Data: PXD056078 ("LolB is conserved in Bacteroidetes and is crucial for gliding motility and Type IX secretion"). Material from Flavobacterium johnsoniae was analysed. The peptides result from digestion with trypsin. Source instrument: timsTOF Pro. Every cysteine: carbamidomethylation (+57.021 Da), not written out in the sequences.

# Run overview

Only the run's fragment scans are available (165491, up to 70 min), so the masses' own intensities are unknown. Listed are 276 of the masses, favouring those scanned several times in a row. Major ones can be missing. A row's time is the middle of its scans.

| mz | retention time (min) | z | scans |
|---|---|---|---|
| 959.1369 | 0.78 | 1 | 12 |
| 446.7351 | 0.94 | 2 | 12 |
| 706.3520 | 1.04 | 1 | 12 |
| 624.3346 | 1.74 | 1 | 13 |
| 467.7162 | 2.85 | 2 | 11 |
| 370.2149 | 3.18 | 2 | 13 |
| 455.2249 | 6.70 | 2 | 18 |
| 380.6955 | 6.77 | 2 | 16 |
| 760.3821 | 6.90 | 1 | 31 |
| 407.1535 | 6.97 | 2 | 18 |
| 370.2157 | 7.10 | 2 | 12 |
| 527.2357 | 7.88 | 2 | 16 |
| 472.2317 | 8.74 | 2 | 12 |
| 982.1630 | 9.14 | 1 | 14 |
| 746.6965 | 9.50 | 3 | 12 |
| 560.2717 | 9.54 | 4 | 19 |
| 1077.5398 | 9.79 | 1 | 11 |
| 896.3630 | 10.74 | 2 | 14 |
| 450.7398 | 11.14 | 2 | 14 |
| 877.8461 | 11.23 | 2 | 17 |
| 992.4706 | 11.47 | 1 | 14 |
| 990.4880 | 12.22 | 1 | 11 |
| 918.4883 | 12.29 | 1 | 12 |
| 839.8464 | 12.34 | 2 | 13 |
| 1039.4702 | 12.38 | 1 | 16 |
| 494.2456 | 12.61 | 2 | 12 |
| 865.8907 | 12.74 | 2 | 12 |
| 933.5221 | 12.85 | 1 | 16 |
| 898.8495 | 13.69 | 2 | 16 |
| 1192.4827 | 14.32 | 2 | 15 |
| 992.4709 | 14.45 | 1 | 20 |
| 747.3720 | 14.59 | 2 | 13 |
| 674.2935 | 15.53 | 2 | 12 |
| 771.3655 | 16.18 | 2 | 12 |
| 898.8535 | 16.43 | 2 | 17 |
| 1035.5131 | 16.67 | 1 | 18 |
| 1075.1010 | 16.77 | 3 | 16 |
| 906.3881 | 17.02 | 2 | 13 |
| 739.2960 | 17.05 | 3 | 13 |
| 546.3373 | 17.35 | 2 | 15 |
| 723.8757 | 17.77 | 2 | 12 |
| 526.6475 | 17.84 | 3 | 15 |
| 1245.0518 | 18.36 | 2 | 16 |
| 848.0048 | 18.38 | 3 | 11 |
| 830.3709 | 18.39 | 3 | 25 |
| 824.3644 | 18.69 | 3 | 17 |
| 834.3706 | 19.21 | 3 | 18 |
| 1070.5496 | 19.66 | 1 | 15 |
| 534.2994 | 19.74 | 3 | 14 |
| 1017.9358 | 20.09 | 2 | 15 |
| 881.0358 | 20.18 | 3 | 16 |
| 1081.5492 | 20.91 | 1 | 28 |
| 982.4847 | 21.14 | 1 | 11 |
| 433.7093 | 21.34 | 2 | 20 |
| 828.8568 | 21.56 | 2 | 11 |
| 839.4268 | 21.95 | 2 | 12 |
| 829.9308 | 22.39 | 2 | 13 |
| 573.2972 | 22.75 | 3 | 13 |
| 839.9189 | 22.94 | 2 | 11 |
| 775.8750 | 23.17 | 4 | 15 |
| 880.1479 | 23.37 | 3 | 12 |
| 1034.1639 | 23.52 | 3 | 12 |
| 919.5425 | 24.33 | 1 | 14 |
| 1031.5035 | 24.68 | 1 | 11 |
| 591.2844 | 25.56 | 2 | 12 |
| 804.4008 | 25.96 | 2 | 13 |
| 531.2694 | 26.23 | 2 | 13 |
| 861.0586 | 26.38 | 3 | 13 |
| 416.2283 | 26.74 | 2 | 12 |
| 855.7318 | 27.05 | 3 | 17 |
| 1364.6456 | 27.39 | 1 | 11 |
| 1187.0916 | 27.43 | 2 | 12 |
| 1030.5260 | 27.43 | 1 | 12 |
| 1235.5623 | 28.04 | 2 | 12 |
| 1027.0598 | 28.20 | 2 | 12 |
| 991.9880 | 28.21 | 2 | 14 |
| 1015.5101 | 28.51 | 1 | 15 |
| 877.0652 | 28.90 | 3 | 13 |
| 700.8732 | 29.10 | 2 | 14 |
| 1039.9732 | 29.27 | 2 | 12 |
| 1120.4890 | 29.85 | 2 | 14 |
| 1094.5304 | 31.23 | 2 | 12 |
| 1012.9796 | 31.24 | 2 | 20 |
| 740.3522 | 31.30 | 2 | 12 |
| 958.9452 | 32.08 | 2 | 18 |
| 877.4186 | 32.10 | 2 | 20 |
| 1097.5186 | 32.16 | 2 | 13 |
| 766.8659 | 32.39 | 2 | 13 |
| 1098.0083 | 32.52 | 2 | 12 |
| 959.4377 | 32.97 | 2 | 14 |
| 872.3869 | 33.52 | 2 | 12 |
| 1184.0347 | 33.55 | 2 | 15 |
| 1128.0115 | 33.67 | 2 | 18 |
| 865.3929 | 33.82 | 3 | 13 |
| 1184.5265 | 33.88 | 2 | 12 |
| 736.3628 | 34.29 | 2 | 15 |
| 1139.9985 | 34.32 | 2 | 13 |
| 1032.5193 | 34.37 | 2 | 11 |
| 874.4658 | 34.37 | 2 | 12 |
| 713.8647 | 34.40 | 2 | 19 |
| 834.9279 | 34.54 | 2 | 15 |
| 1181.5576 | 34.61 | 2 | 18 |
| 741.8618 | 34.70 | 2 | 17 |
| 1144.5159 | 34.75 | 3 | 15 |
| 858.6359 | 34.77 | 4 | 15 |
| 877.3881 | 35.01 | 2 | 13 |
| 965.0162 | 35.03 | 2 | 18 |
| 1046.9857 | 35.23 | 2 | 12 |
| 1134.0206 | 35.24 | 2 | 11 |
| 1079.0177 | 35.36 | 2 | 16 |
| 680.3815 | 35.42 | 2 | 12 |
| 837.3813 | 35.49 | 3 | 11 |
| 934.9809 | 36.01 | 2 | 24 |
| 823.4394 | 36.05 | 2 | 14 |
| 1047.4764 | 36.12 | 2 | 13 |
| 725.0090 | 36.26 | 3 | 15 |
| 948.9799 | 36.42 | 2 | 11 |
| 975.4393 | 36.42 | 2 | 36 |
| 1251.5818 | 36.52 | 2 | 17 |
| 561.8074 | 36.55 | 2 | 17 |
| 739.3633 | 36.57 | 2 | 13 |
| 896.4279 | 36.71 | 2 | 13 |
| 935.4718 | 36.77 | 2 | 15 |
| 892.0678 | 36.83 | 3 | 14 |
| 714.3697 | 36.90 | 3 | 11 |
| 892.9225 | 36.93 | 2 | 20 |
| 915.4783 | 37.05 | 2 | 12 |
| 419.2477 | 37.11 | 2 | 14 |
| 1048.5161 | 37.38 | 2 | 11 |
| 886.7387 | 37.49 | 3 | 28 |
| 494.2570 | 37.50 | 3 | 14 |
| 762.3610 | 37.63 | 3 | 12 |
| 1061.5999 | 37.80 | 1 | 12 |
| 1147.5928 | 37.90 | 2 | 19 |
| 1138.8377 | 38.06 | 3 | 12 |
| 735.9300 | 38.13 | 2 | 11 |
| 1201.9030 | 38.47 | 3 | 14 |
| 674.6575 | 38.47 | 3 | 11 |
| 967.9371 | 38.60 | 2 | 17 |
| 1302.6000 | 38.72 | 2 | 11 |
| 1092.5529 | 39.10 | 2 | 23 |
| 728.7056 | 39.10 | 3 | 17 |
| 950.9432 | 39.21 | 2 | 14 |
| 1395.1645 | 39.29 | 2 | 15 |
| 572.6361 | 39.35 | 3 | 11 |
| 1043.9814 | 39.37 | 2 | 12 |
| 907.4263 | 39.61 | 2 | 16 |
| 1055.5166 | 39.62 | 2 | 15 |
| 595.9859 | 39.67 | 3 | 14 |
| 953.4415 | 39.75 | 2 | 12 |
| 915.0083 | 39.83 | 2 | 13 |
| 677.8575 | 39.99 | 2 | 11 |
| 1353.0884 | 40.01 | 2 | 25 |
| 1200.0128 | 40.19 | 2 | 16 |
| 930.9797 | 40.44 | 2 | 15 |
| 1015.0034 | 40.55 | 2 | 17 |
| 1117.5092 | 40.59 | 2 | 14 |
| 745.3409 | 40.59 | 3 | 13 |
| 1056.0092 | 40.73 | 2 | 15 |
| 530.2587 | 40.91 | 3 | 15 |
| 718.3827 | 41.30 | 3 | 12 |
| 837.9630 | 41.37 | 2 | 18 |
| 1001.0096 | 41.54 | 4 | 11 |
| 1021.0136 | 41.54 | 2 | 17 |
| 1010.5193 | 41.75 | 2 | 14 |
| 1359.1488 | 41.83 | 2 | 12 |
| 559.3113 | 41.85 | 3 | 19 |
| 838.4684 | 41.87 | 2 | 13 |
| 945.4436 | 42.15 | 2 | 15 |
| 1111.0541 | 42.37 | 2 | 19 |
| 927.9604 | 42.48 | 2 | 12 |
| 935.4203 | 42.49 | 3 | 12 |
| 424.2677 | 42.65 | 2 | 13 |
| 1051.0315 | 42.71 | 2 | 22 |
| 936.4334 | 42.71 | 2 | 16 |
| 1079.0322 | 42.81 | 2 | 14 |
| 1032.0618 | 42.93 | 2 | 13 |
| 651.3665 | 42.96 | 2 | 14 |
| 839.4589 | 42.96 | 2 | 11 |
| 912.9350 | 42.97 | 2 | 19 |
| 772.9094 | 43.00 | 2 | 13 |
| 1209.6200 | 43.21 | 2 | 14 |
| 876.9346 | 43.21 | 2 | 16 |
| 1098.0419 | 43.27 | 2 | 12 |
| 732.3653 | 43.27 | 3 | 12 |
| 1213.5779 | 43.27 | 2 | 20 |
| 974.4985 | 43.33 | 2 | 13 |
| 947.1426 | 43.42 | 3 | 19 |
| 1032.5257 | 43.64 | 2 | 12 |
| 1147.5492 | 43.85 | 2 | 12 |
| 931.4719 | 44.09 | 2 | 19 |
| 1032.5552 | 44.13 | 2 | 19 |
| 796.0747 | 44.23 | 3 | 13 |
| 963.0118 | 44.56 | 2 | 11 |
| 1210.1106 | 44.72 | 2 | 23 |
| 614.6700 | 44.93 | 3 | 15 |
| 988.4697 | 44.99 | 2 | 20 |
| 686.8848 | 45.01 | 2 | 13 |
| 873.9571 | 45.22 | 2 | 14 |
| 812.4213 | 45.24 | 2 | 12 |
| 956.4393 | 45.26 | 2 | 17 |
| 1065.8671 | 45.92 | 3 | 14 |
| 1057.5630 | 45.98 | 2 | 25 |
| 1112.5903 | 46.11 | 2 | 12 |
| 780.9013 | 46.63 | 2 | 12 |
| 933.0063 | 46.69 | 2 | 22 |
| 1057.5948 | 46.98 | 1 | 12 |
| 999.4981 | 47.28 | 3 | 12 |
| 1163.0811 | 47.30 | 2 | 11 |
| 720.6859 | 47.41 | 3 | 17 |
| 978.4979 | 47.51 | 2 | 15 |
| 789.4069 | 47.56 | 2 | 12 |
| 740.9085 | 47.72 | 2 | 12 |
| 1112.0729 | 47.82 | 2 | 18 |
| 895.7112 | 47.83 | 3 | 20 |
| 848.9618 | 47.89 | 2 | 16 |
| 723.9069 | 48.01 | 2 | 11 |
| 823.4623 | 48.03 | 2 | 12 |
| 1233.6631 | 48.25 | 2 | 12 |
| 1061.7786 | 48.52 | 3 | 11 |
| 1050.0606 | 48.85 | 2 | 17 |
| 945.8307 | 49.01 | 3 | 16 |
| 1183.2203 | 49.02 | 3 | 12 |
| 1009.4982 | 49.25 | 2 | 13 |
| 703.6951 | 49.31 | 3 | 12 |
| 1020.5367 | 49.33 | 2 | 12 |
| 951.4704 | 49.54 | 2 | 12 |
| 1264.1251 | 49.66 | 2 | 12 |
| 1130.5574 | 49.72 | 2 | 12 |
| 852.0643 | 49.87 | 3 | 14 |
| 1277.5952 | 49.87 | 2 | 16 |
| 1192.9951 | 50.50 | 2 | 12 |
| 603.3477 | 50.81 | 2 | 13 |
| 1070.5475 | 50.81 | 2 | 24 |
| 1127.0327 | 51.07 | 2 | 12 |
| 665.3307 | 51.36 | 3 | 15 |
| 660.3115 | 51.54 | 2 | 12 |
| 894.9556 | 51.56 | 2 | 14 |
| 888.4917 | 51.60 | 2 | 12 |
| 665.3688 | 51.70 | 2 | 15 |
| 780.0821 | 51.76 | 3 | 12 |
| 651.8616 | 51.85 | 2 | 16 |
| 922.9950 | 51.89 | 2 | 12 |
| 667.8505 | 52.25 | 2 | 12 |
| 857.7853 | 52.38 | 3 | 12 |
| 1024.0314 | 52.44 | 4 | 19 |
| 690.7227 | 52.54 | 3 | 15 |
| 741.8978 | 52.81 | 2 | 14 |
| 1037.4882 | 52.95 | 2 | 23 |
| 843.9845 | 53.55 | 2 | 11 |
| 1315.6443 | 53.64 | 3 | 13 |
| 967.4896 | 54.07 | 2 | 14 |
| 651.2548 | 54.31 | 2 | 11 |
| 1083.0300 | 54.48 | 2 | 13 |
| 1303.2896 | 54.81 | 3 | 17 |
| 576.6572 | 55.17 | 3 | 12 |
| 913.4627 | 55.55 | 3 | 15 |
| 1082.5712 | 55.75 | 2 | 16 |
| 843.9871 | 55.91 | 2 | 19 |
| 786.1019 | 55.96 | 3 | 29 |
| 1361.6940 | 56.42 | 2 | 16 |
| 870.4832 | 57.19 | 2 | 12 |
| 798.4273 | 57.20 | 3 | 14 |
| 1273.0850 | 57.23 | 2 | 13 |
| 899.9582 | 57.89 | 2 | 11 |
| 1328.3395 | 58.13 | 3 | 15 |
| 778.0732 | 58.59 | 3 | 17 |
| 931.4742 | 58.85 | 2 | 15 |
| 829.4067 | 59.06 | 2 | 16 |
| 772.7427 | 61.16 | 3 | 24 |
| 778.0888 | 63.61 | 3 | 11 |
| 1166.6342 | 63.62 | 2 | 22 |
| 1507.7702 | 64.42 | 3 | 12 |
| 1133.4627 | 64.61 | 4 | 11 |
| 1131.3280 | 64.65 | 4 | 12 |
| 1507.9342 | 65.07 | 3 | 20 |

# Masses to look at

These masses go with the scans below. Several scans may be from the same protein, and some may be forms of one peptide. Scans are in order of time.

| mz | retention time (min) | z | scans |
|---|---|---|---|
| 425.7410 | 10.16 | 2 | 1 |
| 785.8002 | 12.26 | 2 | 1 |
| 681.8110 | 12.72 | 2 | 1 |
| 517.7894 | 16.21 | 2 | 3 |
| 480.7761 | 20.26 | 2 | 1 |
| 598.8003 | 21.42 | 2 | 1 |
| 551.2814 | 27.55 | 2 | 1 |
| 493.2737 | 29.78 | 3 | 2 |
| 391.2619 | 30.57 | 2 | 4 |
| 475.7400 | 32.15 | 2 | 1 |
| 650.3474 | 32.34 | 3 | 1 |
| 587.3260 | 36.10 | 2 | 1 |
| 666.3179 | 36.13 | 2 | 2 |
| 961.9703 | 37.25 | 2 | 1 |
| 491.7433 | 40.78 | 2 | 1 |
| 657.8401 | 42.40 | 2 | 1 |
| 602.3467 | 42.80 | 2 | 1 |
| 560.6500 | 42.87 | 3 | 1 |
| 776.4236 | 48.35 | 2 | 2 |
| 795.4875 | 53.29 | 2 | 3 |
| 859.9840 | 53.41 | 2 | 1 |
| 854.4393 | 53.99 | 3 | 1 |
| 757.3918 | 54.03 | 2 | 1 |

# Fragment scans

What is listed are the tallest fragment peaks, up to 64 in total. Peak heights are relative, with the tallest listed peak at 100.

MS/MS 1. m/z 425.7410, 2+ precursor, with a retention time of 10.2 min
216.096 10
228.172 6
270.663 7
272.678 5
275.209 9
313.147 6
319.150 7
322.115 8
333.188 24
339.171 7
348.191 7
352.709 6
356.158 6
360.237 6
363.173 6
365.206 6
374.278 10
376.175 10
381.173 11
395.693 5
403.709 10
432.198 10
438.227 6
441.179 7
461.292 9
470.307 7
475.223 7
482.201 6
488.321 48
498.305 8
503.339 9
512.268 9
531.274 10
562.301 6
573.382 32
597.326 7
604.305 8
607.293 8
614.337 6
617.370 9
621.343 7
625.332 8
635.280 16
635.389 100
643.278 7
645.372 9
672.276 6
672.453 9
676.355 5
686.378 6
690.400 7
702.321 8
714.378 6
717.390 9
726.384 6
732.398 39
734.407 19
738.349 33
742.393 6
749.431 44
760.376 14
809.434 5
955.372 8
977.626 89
Candidate: TNFGGVKK, probability 99%
Ion assignments: 216.10 b2 | 275.21 y2 | 374.28 y3 | 488.32 y5 | 635.39 y6 | 749.43 y7

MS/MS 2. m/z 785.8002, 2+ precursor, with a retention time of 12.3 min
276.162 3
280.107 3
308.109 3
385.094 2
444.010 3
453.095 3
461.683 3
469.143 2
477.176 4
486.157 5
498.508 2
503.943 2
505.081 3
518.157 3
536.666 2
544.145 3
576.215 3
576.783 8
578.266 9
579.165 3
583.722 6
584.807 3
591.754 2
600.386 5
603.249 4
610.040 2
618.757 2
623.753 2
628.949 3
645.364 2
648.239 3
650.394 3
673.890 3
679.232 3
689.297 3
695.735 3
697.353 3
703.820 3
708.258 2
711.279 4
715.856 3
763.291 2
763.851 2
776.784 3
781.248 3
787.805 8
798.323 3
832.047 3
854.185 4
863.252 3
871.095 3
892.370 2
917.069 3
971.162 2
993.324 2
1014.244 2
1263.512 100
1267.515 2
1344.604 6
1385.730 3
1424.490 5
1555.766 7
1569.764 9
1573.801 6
Candidate: FCPNCGQENSDSR, probability 70% or another sequence or form, probability 30%
Ion assignments: 280.11 a2 | 308.11 b2 | 583.72 y10++ | 623.75 y11-NH3++ | 679.23 b5 | 689.30 y6-H2O | 776.78 prec-H2O++ | 892.37 y8 | 1263.51 y11

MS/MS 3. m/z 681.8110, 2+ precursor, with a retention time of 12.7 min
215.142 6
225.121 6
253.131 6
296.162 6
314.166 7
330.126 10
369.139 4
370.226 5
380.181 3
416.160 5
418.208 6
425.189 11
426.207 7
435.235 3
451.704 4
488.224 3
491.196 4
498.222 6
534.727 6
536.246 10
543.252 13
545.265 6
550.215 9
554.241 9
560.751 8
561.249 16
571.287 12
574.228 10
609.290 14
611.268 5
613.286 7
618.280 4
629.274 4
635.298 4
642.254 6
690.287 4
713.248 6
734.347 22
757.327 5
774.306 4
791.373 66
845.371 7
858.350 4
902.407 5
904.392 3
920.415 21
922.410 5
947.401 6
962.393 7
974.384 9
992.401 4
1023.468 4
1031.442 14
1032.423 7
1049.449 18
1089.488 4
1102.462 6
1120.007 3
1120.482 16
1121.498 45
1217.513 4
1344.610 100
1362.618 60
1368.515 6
Candidate: EIAEEGYSHAEK, probability 99%
Ion assignments: 215.14 a2 | 225.12 b2-H2O | 296.16 b3-H2O | 314.17 b3 | 451.70 y8-H2O++ | 554.24 b5-H2O | 560.75 y10++ | 571.29 y5 | 611.27 b6-H2O | 629.27 b6 | 734.35 y6 | 791.37 y7 | 902.41 y8-H2O | 920.42 y8 | 1031.44 y9-H2O | 1032.42 y9-NH3 | 1049.45 y9 | 1102.46 y10-H2O | 1120.48 y10 | 1362.62 prec

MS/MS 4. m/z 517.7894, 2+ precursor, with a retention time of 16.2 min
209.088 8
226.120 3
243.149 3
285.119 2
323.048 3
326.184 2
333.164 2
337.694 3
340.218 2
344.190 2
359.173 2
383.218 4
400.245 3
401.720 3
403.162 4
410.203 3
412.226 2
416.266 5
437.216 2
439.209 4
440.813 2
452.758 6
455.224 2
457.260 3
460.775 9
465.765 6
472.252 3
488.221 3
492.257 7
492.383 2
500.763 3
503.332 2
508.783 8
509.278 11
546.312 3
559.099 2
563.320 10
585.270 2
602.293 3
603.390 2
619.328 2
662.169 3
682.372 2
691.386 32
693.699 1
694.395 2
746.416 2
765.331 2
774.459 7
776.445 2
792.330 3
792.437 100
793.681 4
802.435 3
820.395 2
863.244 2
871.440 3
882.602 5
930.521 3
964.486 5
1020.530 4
Candidate: NKTQFQIR, probability 99%
Ion assignments: 226.12 b2-NH3 | 243.15 b2 | 326.18 b3-H2O | 344.19 b3 | 416.27 y3 | 455.22 b4-NH3 | 460.78 y7++ | 472.25 b4 | 508.78 prec-H2O++ | 509.28 prec-NH3++ | 546.31 y4-NH3 | 563.32 y4 | 602.29 b5-NH3 | 619.33 b5 | 691.39 y5 | 792.44 y6

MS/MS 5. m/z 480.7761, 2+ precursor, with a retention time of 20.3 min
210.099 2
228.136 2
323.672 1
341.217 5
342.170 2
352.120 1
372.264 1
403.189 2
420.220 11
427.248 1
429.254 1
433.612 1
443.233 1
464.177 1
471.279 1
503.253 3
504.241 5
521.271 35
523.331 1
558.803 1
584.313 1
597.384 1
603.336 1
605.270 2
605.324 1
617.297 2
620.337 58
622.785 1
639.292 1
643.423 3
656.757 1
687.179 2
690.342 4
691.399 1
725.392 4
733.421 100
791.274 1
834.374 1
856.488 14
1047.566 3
Candidate: NIIVTGTSR, probability 99%
Ion assignments: 228.14 b2 | 341.22 b3 | 403.19 y4-NH3 | 420.22 y4 | 503.25 y5-H2O | 504.24 y5-NH3 | 521.27 y5 | 523.33 b5-H2O | 620.34 y6 | 733.42 y7

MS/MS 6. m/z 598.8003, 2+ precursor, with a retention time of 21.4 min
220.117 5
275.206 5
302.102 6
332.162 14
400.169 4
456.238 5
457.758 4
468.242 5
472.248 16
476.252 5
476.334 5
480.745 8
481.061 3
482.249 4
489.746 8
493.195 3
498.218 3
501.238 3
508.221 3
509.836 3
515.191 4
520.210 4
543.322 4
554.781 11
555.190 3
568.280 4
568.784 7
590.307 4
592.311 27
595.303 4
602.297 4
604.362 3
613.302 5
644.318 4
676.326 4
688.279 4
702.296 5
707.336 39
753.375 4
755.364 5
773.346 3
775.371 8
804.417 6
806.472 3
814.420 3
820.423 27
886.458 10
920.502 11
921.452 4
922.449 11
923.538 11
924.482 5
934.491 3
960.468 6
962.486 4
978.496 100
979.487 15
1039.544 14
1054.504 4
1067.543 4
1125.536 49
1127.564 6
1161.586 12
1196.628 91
Candidate: AFGTIDGEMKK, probability 99%
Ion assignments: 275.21 y2 | 472.25 b5-H2O | 480.75 y9-H2O++ | 489.75 y9++ | 592.31 y5 | 707.34 y6 | 773.35 b8-H2O | 820.42 y7 | 960.47 y9-H2O | 978.50 y9

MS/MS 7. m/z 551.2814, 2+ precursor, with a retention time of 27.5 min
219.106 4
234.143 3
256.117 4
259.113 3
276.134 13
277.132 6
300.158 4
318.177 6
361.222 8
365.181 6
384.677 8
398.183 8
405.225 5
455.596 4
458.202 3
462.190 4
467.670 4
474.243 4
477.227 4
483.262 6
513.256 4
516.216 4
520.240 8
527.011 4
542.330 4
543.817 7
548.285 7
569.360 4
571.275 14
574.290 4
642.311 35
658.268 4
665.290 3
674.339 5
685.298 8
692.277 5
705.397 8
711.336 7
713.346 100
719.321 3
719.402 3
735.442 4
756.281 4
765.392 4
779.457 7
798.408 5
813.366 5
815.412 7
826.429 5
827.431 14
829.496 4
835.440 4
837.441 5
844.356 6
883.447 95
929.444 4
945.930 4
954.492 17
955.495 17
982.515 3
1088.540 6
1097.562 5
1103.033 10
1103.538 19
Candidate: FAGLAAYSSSK, probability 99%
Ion assignments: 234.14 y2 | 276.13 b3 | 277.13 y5-H2O++ | 571.28 y5 | 642.31 y6 | 713.35 y7 | 826.43 y8 | 883.45 y9 | 954.49 y10 | 955.50 y10 M+1

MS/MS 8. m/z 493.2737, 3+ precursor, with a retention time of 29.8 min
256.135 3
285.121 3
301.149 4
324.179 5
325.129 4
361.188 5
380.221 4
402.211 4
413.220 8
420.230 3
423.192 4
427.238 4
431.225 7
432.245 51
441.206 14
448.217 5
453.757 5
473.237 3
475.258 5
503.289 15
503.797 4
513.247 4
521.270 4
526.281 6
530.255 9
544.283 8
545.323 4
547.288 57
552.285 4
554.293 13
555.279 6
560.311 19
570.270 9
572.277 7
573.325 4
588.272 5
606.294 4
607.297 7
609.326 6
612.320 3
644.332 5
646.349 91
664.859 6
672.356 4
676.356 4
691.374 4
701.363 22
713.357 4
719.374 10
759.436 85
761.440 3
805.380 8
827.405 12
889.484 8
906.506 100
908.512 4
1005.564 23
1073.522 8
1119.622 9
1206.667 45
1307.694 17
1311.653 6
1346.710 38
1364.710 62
Candidate: LGTSNVFIVDKER, probability 99%
Ion assignments: 301.15 internal-SNV | 361.19 internal-NVF | 380.22 y6++ | 448.22 internal-SNVF | 453.76 y7++ | 473.24 b5 | 475.26 internal-FIVD | 503.29 y8++ | 530.26 y4-NH3 | 547.29 y4 | 554.29 b6-H2O | 555.28 b6-NH3 | 560.31 y9++ | 646.35 y5 | 691.37 a7 | 701.36 b7-H2O | 719.37 b7 | 759.44 y6 | 889.48 y7-NH3 | 906.51 y7 | 1005.56 y8 | 1119.62 y9 | 1206.67 y10 | 1307.69 y11 | 1346.71 y12-H2O | 1364.71 y12

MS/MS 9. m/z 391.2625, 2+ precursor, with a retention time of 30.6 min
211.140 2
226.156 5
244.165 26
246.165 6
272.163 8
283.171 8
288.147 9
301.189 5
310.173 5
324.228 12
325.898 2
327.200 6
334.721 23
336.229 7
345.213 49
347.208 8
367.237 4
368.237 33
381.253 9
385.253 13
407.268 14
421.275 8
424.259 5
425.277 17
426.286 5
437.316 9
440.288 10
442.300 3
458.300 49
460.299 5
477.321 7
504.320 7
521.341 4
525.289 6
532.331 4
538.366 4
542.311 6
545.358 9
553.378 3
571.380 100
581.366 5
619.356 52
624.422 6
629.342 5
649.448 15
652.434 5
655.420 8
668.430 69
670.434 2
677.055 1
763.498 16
Candidate: LPIITPK, probability 99%
Ion assignments: 211.14 b2 | 226.16 y2-H2O | 244.17 y2 | 324.23 b3 | 327.20 y3-H2O | 334.72 y6++ | 345.21 y3 | 425.28 internal-PIIT | 437.32 b4 | 440.29 y4-H2O | 458.30 y4 | 538.37 b5 | 553.38 y5-H2O | 571.38 y5 | 668.43 y6

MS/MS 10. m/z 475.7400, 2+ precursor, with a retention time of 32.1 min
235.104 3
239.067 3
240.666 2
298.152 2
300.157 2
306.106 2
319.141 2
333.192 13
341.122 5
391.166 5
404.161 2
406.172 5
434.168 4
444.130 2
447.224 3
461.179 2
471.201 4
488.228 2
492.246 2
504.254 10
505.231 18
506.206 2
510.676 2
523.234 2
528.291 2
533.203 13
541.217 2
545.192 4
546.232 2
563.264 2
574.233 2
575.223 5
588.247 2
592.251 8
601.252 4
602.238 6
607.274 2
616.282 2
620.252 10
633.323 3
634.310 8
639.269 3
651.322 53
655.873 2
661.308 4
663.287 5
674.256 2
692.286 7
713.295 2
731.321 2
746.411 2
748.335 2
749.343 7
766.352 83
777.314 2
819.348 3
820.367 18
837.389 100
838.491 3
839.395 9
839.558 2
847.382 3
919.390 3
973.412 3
Candidate: IADFGNWK, probability 99%
Ion assignments: 300.16 b3 | 319.14 internal-FGN | 333.19 y2 | 434.17 internal-DFGN | 447.22 b4 | 651.32 y5 | 748.34 y6-H2O | 766.35 y6 | 820.37 y7-NH3 | 837.39 y7

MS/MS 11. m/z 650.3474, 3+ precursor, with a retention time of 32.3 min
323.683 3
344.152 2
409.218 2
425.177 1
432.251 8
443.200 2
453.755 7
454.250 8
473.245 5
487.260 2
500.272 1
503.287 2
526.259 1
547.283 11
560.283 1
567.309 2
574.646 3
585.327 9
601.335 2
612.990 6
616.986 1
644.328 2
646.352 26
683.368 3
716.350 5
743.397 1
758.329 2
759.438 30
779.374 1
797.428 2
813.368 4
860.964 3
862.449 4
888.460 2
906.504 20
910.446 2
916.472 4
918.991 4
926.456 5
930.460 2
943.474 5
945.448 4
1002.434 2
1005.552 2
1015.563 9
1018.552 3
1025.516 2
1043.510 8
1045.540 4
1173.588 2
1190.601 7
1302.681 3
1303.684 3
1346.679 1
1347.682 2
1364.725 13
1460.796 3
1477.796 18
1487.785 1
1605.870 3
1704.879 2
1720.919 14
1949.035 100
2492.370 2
Relative to scan 8, this peptide measures about 471.22 Da heavier. Recurring here: that scan's y4, y5, y6, y7, y7++, y8++ and y12. Shifted by that mass: scan 8's b7 to 1190.60 (b11 here).
Candidate: LDDKLGTSNVFIVDKER, probability 99%
Ion assignments: 323.68 y5++ | 344.15 b3 | 432.25 y3 | 453.76 y7++ | 503.29 y8++ | 547.28 y4 | 567.31 b5-H2O | 585.33 b5 | 646.35 y5 | 743.40 b7 | 759.44 y6 | 860.96 y15++ | 906.50 y7 | 926.46 b9-H2O | 1025.52 b10-H2O | 1173.59 b11-NH3 | 1190.60 b11 | 1303.68 b12 | 1347.68 y12-NH3 | 1364.73 y12 | 1460.80 y13-NH3 | 1477.80 y13 | 1605.87 y14 | 1720.92 y15 | 1949.04 prec

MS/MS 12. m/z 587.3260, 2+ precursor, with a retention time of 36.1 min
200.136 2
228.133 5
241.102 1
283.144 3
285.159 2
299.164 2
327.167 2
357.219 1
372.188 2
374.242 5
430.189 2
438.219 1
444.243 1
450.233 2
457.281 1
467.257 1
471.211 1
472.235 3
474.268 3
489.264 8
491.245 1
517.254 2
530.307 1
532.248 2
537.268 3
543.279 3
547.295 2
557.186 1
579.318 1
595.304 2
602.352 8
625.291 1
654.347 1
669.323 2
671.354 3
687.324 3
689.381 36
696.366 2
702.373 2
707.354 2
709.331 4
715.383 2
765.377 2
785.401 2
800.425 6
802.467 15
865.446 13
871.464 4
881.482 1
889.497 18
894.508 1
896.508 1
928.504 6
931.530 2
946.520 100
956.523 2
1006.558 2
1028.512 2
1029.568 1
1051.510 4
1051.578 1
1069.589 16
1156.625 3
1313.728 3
Candidate: NIGSISIDNLK, probability 99%
Ion assignments: 200.14 a2 | 228.13 b2 | 285.16 b3 | 357.22 y3-NH3 | 372.19 b4 | 374.24 y3 | 467.26 b5-H2O | 472.24 y4-NH3 | 489.26 y4 | 530.31 y10++ | 602.35 y5 | 689.38 y6 | 800.43 b8 | 802.47 y7 | 889.50 y8 | 928.50 y9-H2O | 946.52 y9

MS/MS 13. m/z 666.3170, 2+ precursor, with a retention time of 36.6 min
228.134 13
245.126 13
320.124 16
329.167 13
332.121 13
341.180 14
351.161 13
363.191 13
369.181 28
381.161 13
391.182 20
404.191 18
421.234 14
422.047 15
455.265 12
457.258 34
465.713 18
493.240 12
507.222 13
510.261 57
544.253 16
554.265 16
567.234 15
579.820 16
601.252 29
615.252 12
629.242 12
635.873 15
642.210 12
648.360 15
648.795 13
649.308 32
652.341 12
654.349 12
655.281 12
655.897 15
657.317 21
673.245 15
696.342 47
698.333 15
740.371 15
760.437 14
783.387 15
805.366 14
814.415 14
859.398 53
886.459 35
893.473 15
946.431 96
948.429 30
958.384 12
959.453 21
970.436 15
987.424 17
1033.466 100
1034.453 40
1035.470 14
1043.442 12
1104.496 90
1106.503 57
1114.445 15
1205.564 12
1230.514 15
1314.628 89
Candidate: LNASSYWFSEK, probability 99%
Ion assignments: 228.13 b2 | 363.19 y3 | 369.18 b4-NH3 | 510.26 y4 | 601.25 y10-NH3++ | 657.32 prec-H2O++ | 696.34 y5 | 805.37 b7-NH3 | 859.40 y6 | 946.43 y7 | 1033.47 y8 | 1104.50 y9

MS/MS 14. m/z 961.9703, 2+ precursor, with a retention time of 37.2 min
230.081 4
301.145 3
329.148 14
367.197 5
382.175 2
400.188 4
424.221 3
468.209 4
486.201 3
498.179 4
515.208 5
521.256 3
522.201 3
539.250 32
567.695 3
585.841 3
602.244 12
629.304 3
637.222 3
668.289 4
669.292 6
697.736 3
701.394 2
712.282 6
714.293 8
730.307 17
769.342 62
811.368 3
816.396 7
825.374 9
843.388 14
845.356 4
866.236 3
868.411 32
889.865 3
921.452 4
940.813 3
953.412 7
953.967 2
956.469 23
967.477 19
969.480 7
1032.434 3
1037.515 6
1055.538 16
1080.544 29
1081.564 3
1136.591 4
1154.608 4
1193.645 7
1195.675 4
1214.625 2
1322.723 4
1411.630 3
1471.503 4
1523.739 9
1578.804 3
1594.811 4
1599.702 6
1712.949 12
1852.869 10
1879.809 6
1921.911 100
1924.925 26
Candidate: none found
Several fragments fit a peptide of similar m/z: NDVADSQILVVTENGYGK/2 at m/z 961.48, with 329.15 b3 | 367.20 y3 | 424.22 y4 | 515.21 b5 | 602.24 b6 | 843.39 b8 | 956.47 b9 | 1055.54 b10 | 1154.61 b11

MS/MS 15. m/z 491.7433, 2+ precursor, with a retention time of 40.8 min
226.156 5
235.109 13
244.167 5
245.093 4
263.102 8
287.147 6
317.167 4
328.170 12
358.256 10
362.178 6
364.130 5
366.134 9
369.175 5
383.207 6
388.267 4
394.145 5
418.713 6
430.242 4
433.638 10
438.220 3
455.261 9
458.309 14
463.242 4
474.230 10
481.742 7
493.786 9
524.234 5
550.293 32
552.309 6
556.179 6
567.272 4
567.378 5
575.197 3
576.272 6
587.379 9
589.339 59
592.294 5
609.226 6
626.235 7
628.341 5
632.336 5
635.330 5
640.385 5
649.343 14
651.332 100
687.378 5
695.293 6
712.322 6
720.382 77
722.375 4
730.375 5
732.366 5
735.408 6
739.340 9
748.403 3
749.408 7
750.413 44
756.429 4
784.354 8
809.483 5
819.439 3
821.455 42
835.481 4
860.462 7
Candidate: DFMMTLPK, probability 95%
Ion assignments: 226.16 y2-H2O | 235.11 a2 | 244.17 y2 | 245.09 b2-H2O | 263.10 b2 | 394.15 b3 | 589.34 y5 | 626.24 b5 | 720.38 y6

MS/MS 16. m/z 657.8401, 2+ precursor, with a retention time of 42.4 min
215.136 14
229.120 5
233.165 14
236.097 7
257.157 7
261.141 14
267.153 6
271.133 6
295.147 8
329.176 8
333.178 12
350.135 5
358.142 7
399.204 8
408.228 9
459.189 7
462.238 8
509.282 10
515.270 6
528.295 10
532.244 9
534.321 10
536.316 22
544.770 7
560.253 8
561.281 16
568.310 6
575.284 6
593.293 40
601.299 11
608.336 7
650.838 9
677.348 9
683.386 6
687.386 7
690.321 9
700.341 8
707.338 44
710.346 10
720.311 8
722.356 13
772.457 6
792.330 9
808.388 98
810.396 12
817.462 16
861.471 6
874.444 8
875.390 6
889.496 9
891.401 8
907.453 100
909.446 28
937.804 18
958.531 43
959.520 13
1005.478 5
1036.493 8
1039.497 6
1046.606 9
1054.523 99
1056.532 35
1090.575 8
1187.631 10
Candidate: LFFVTNPYADK, probability 99%
Ion assignments: 233.17 a2 | 295.15 internal-FF | 333.18 y3 | 350.14 internal-YAD | 408.23 b3 | 462.24 internal-FVTN | 575.28 y5-H2O | 593.29 y5 | 601.30 y10++ | 707.34 y6 | 808.39 y7 | 907.45 y8 | 1054.52 y9

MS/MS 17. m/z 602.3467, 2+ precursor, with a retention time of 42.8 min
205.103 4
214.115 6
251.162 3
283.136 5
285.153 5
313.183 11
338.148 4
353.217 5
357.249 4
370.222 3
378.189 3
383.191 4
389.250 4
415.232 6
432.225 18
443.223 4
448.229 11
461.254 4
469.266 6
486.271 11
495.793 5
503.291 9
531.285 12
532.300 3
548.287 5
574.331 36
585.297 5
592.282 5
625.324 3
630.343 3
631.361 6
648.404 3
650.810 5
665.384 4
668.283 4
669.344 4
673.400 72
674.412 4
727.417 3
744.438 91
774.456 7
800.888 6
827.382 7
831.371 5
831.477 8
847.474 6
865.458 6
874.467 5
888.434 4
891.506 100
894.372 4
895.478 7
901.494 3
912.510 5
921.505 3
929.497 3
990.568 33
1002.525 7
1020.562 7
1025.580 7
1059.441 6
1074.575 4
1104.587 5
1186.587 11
Candidate: VNVFAVANLTR, probability 99%
Ion assignments: 214.12 b2 | 285.15 internal-VAN | 313.18 b3 | 389.25 y3 | 432.23 internal-NVFA | 443.22 b4-NH3 | 486.27 y4-NH3 | 495.79 y9++ | 503.29 y4 | 531.29 b5 | 574.33 y5 | 673.40 y6 | 727.42 y7-NH3 | 744.44 y7 | 874.47 y8-NH3 | 891.51 y8 | 990.57 y9

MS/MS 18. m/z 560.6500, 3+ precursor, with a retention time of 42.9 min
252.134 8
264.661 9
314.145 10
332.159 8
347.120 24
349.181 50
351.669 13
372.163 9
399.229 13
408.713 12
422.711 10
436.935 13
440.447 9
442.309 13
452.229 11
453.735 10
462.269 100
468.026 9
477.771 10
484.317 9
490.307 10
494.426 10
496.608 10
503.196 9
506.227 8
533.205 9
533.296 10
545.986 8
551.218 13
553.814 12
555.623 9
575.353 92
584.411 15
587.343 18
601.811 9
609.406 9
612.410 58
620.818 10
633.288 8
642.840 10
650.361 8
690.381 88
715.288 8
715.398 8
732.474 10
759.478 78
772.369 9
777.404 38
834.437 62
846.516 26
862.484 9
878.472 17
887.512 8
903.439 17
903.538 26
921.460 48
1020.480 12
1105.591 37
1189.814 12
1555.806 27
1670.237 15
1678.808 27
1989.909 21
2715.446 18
Candidate: KITVLGFSGSDILSSR, probability 99%
Ion assignments: 332.16 y3-NH3 | 347.12 internal-SGSD | 349.18 y3 | 408.71 y8-H2O++ | 442.31 b4 | 452.23 y9-H2O++ | 462.27 y4 | 575.35 y5 | 584.41 a6 | 612.41 b6 | 690.38 y6 | 759.48 b7 | 777.40 y7 | 834.44 y8 | 846.52 b8 | 903.44 y9-H2O | 903.54 b9 | 921.46 y9 | 1105.59 b11

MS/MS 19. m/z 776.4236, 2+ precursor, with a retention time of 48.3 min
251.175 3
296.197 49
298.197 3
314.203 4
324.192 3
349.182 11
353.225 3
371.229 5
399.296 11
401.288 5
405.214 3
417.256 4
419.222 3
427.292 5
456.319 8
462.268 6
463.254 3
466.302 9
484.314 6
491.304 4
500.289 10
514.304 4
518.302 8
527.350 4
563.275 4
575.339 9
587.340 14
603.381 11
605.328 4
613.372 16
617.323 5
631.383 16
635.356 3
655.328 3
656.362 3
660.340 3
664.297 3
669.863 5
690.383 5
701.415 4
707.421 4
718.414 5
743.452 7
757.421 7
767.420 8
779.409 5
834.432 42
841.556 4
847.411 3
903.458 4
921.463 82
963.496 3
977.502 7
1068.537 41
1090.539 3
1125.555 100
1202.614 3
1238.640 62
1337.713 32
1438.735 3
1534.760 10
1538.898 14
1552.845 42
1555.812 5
Compared with scan 18, the neutral mass is about 128.10 Da lighter. Recurring here: that scan's y3, y4, y6, y8 and y9. Moved by the same mass: that scan's b6 to 484.31 (b5 here), b7 to 631.38 (b6 here), b8 to 718.41 (b7 here), b11 to 977.50 (b10 here).
Candidate: ITVLGFSGSDILSSR, probability 99%
Ion assignments: 296.20 b3-H2O | 314.20 b3 | 349.18 y3 | 371.23 internal-TVLG | 399.30 a4 | 405.21 internal-LGFS | 427.29 b4 | 456.32 a5 | 462.27 y4 | 466.30 b5-H2O | 484.31 b5 | 563.28 y11++ | 613.37 b6-H2O | 631.38 b6 | 690.38 y6 | 718.41 b7 | 757.42 b8-H2O | 767.42 prec-H2O++ | 834.43 y8 | 903.46 y9-H2O | 921.46 y9 | 977.50 b10 | 1068.54 y10 | 1125.56 y11 | 1238.64 y12 | 1337.71 y13

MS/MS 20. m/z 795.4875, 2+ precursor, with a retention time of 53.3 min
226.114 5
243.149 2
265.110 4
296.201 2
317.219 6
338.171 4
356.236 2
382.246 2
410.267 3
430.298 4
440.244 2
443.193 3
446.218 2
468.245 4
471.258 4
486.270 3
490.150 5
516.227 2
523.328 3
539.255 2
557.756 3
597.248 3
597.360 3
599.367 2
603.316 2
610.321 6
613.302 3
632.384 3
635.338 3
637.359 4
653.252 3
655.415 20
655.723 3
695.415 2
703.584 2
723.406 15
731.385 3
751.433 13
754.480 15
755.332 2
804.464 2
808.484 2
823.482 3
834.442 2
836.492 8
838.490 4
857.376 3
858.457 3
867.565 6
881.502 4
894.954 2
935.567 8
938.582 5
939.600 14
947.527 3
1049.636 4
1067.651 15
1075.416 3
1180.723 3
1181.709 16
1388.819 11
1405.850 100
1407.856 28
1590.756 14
Candidate: ALPQIEALVPQIVAK, probability 99%
Ion assignments: 317.22 y3 | 430.30 y4 | 468.25 internal-PQIE | 523.33 b5 | 635.34 b6-NH3 | 655.42 y6 | 695.42 a7 | 723.41 b7 | 754.48 y7 | 836.49 b8 | 867.57 y8 | 935.57 b9 | 1049.64 y10-H2O | 1067.65 y10 | 1180.72 y11 | 1388.82 y13-NH3 | 1405.85 y13

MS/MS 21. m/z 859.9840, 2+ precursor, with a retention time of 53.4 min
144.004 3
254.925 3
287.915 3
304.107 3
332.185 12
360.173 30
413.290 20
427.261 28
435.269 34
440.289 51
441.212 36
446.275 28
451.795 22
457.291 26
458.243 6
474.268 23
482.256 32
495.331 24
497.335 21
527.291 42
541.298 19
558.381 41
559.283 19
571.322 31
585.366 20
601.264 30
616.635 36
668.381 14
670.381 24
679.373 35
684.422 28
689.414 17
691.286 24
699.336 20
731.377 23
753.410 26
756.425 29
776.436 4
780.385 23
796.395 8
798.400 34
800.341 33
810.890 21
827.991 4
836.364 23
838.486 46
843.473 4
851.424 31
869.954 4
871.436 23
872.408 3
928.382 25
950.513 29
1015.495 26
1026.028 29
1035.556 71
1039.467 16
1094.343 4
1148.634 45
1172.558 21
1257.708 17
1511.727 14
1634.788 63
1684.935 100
Candidate: LVLNMISTASMIQLGK, probability 85% or LVLNMISTAAM(+15.99)IQLGK, probability 5%
The evidence is split between these peptides.
Ion assignments (top candidate): 440.29 b4 | 571.32 b5 | 684.42 b6 | 689.41 y6 | 776.44 y7 | 1035.56 y10 | 1148.63 y11

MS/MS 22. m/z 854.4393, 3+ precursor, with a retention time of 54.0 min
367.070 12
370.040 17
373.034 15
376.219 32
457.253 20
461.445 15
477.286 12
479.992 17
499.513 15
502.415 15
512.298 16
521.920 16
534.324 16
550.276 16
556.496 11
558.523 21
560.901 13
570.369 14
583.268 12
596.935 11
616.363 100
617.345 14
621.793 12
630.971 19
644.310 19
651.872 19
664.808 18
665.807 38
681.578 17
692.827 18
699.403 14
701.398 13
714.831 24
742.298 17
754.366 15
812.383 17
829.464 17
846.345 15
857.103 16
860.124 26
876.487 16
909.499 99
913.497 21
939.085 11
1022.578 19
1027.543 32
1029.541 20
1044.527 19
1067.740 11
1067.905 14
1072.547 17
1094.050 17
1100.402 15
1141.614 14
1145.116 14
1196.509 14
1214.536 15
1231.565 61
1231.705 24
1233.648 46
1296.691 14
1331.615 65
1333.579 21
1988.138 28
Candidate: ANSLDENKTEEVPILFVEGVMVK, probability 60% or another sequence or form, probability 40%
Ion assignments: 570.37 internal-PILFV | 616.36 y11++ | 665.81 b12++ | 699.40 internal-PILFVE | 909.50 y16++ | 1145.12 y20++ | 1214.54 b11-NH3 | 1231.57 b11 | 1231.71 y11

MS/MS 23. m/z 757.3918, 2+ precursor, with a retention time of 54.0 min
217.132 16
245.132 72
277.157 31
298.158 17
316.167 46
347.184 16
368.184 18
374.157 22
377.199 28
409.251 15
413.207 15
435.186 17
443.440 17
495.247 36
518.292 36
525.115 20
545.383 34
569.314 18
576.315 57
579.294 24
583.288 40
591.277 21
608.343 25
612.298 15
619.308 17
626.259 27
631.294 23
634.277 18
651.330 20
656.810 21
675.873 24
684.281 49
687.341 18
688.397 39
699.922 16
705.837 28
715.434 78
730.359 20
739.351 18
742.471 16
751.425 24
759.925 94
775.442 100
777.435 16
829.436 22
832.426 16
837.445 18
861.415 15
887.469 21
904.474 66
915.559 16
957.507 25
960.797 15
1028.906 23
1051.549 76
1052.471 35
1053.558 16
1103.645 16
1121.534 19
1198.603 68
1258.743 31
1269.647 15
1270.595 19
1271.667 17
Candidate: IMAFFESLGLTER, probability 98%
Ion assignments: 245.13 b2 | 298.16 b3-H2O | 316.17 b3 | 518.29 y4 | 688.40 y6 | 739.35 b6 | 775.44 y7 | 904.47 y8 | 1051.55 y9 | 1198.60 y10 | 1269.65 y11

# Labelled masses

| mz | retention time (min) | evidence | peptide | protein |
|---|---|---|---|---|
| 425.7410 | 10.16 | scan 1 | TNFGGVKK | Uncharacterized protein (A0A1M5MLQ4) |
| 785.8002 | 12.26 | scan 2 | FCPNCGQENSDSR (uncertain) | DUF3667 domain-containing protein (A5FAV8), if the peptide is right |
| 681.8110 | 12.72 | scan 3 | EIAEEGYSHAEK | tRNA threonylcarbamoyladenosine biosynthesis protein TsaB (A0A1M5G3V4) |
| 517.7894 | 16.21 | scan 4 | NKTQFQIR | Uncharacterized protein (A0A1M5MLQ4) |
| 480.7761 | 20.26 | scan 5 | NIIVTGTSR | Short-chain dehydrogenase (A0A1M7D2M3) |
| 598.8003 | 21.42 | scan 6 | AFGTIDGEMKK | Phenylalanyl-tRNA synthetase subunit alpha (A0A1M5RYJ4) |
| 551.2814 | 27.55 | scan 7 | FAGLAAYSSSK | Short-chain dehydrogenase (A0A1M7D2M3) |
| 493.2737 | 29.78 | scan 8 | LGTSNVFIVDKER | Uncharacterized protein (A5FJB9) |
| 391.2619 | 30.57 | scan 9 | LPIITPK | Uncharacterized protein (A5FJB9) |
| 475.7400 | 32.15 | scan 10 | IADFGNWK | Uncharacterized protein (A5FJB9) |
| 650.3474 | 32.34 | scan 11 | LDDKLGTSNVFIVDKER | Uncharacterized protein (A5FJB9) |
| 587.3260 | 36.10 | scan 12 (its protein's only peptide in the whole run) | NIGSISIDNLK | nuoK (rests on one peptide) |
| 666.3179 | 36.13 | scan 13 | LNASSYWFSEK | DUF3667 domain-containing protein (A5FAV8) |
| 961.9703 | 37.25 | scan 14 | unknown | - |
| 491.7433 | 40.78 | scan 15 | DFMMTLPK | tRNA threonylcarbamoyladenosine biosynthesis protein TsaB (A0A1M5G3V4) |
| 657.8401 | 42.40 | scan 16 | LFFVTNPYADK | Uncharacterized protein (A0A1M5MLQ4) |
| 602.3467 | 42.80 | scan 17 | VNVFAVANLTR | Short-chain dehydrogenase (A0A1M7D2M3) |
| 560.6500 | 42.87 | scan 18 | KITVLGFSGSDILSSR | Uncharacterized protein (A5FJB9) |
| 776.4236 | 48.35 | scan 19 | ITVLGFSGSDILSSR | Uncharacterized protein (A5FJB9) |
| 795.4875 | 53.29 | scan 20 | ALPQIEALVPQIVAK | murQ |
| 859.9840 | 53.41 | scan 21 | LVLNMISTASMIQLGK | murQ |
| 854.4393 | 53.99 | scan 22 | ANSLDENKTEEVPILFVEGVMVK (uncertain) | Phenylalanyl-tRNA synthetase subunit alpha (A0A1M5RYJ4), if the peptide is right |
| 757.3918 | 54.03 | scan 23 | IMAFFESLGLTER | Uncharacterized protein (A0A1M5MLQ4) |

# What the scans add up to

- Scans 1, 4, 16 and 23: 4 peptides of Uncharacterized protein (SAMN05444388_104204, A0A1M5MLQ4). These scans cover residues 29-41, 77-87, 102-109 and 114-121 of its 128 residues.
- Scans 3 and 15: 2 peptides of tRNA threonylcarbamoyladenosine biosynthesis protein TsaB (SAMN05444388_101240, A0A1M5G3V4). These scans cover residues 29-40 and 214-221 of its 223 residues.
- Scans 5, 7 and 17: 3 peptides of Short-chain dehydrogenase (SAMN05444388_103439, A0A1M7D2M3). These scans cover residues 3-11, 101-111 and 138-148 of its 225 residues.
- Scans 8, 9, 10, 11, 18 and 19: 6 peptides of Uncharacterized protein (Fjoh_1662, A5FJB9). These scans cover residues 31-45, 57-72 and 145-161 of its 218 residues.
- Scans 20 and 21: 2 peptides of N-acetylmuramic acid 6-phosphate etherase (murQ, A0A1M5P4X9). These scans cover residues 42-56 and 201-216 of its 270 residues.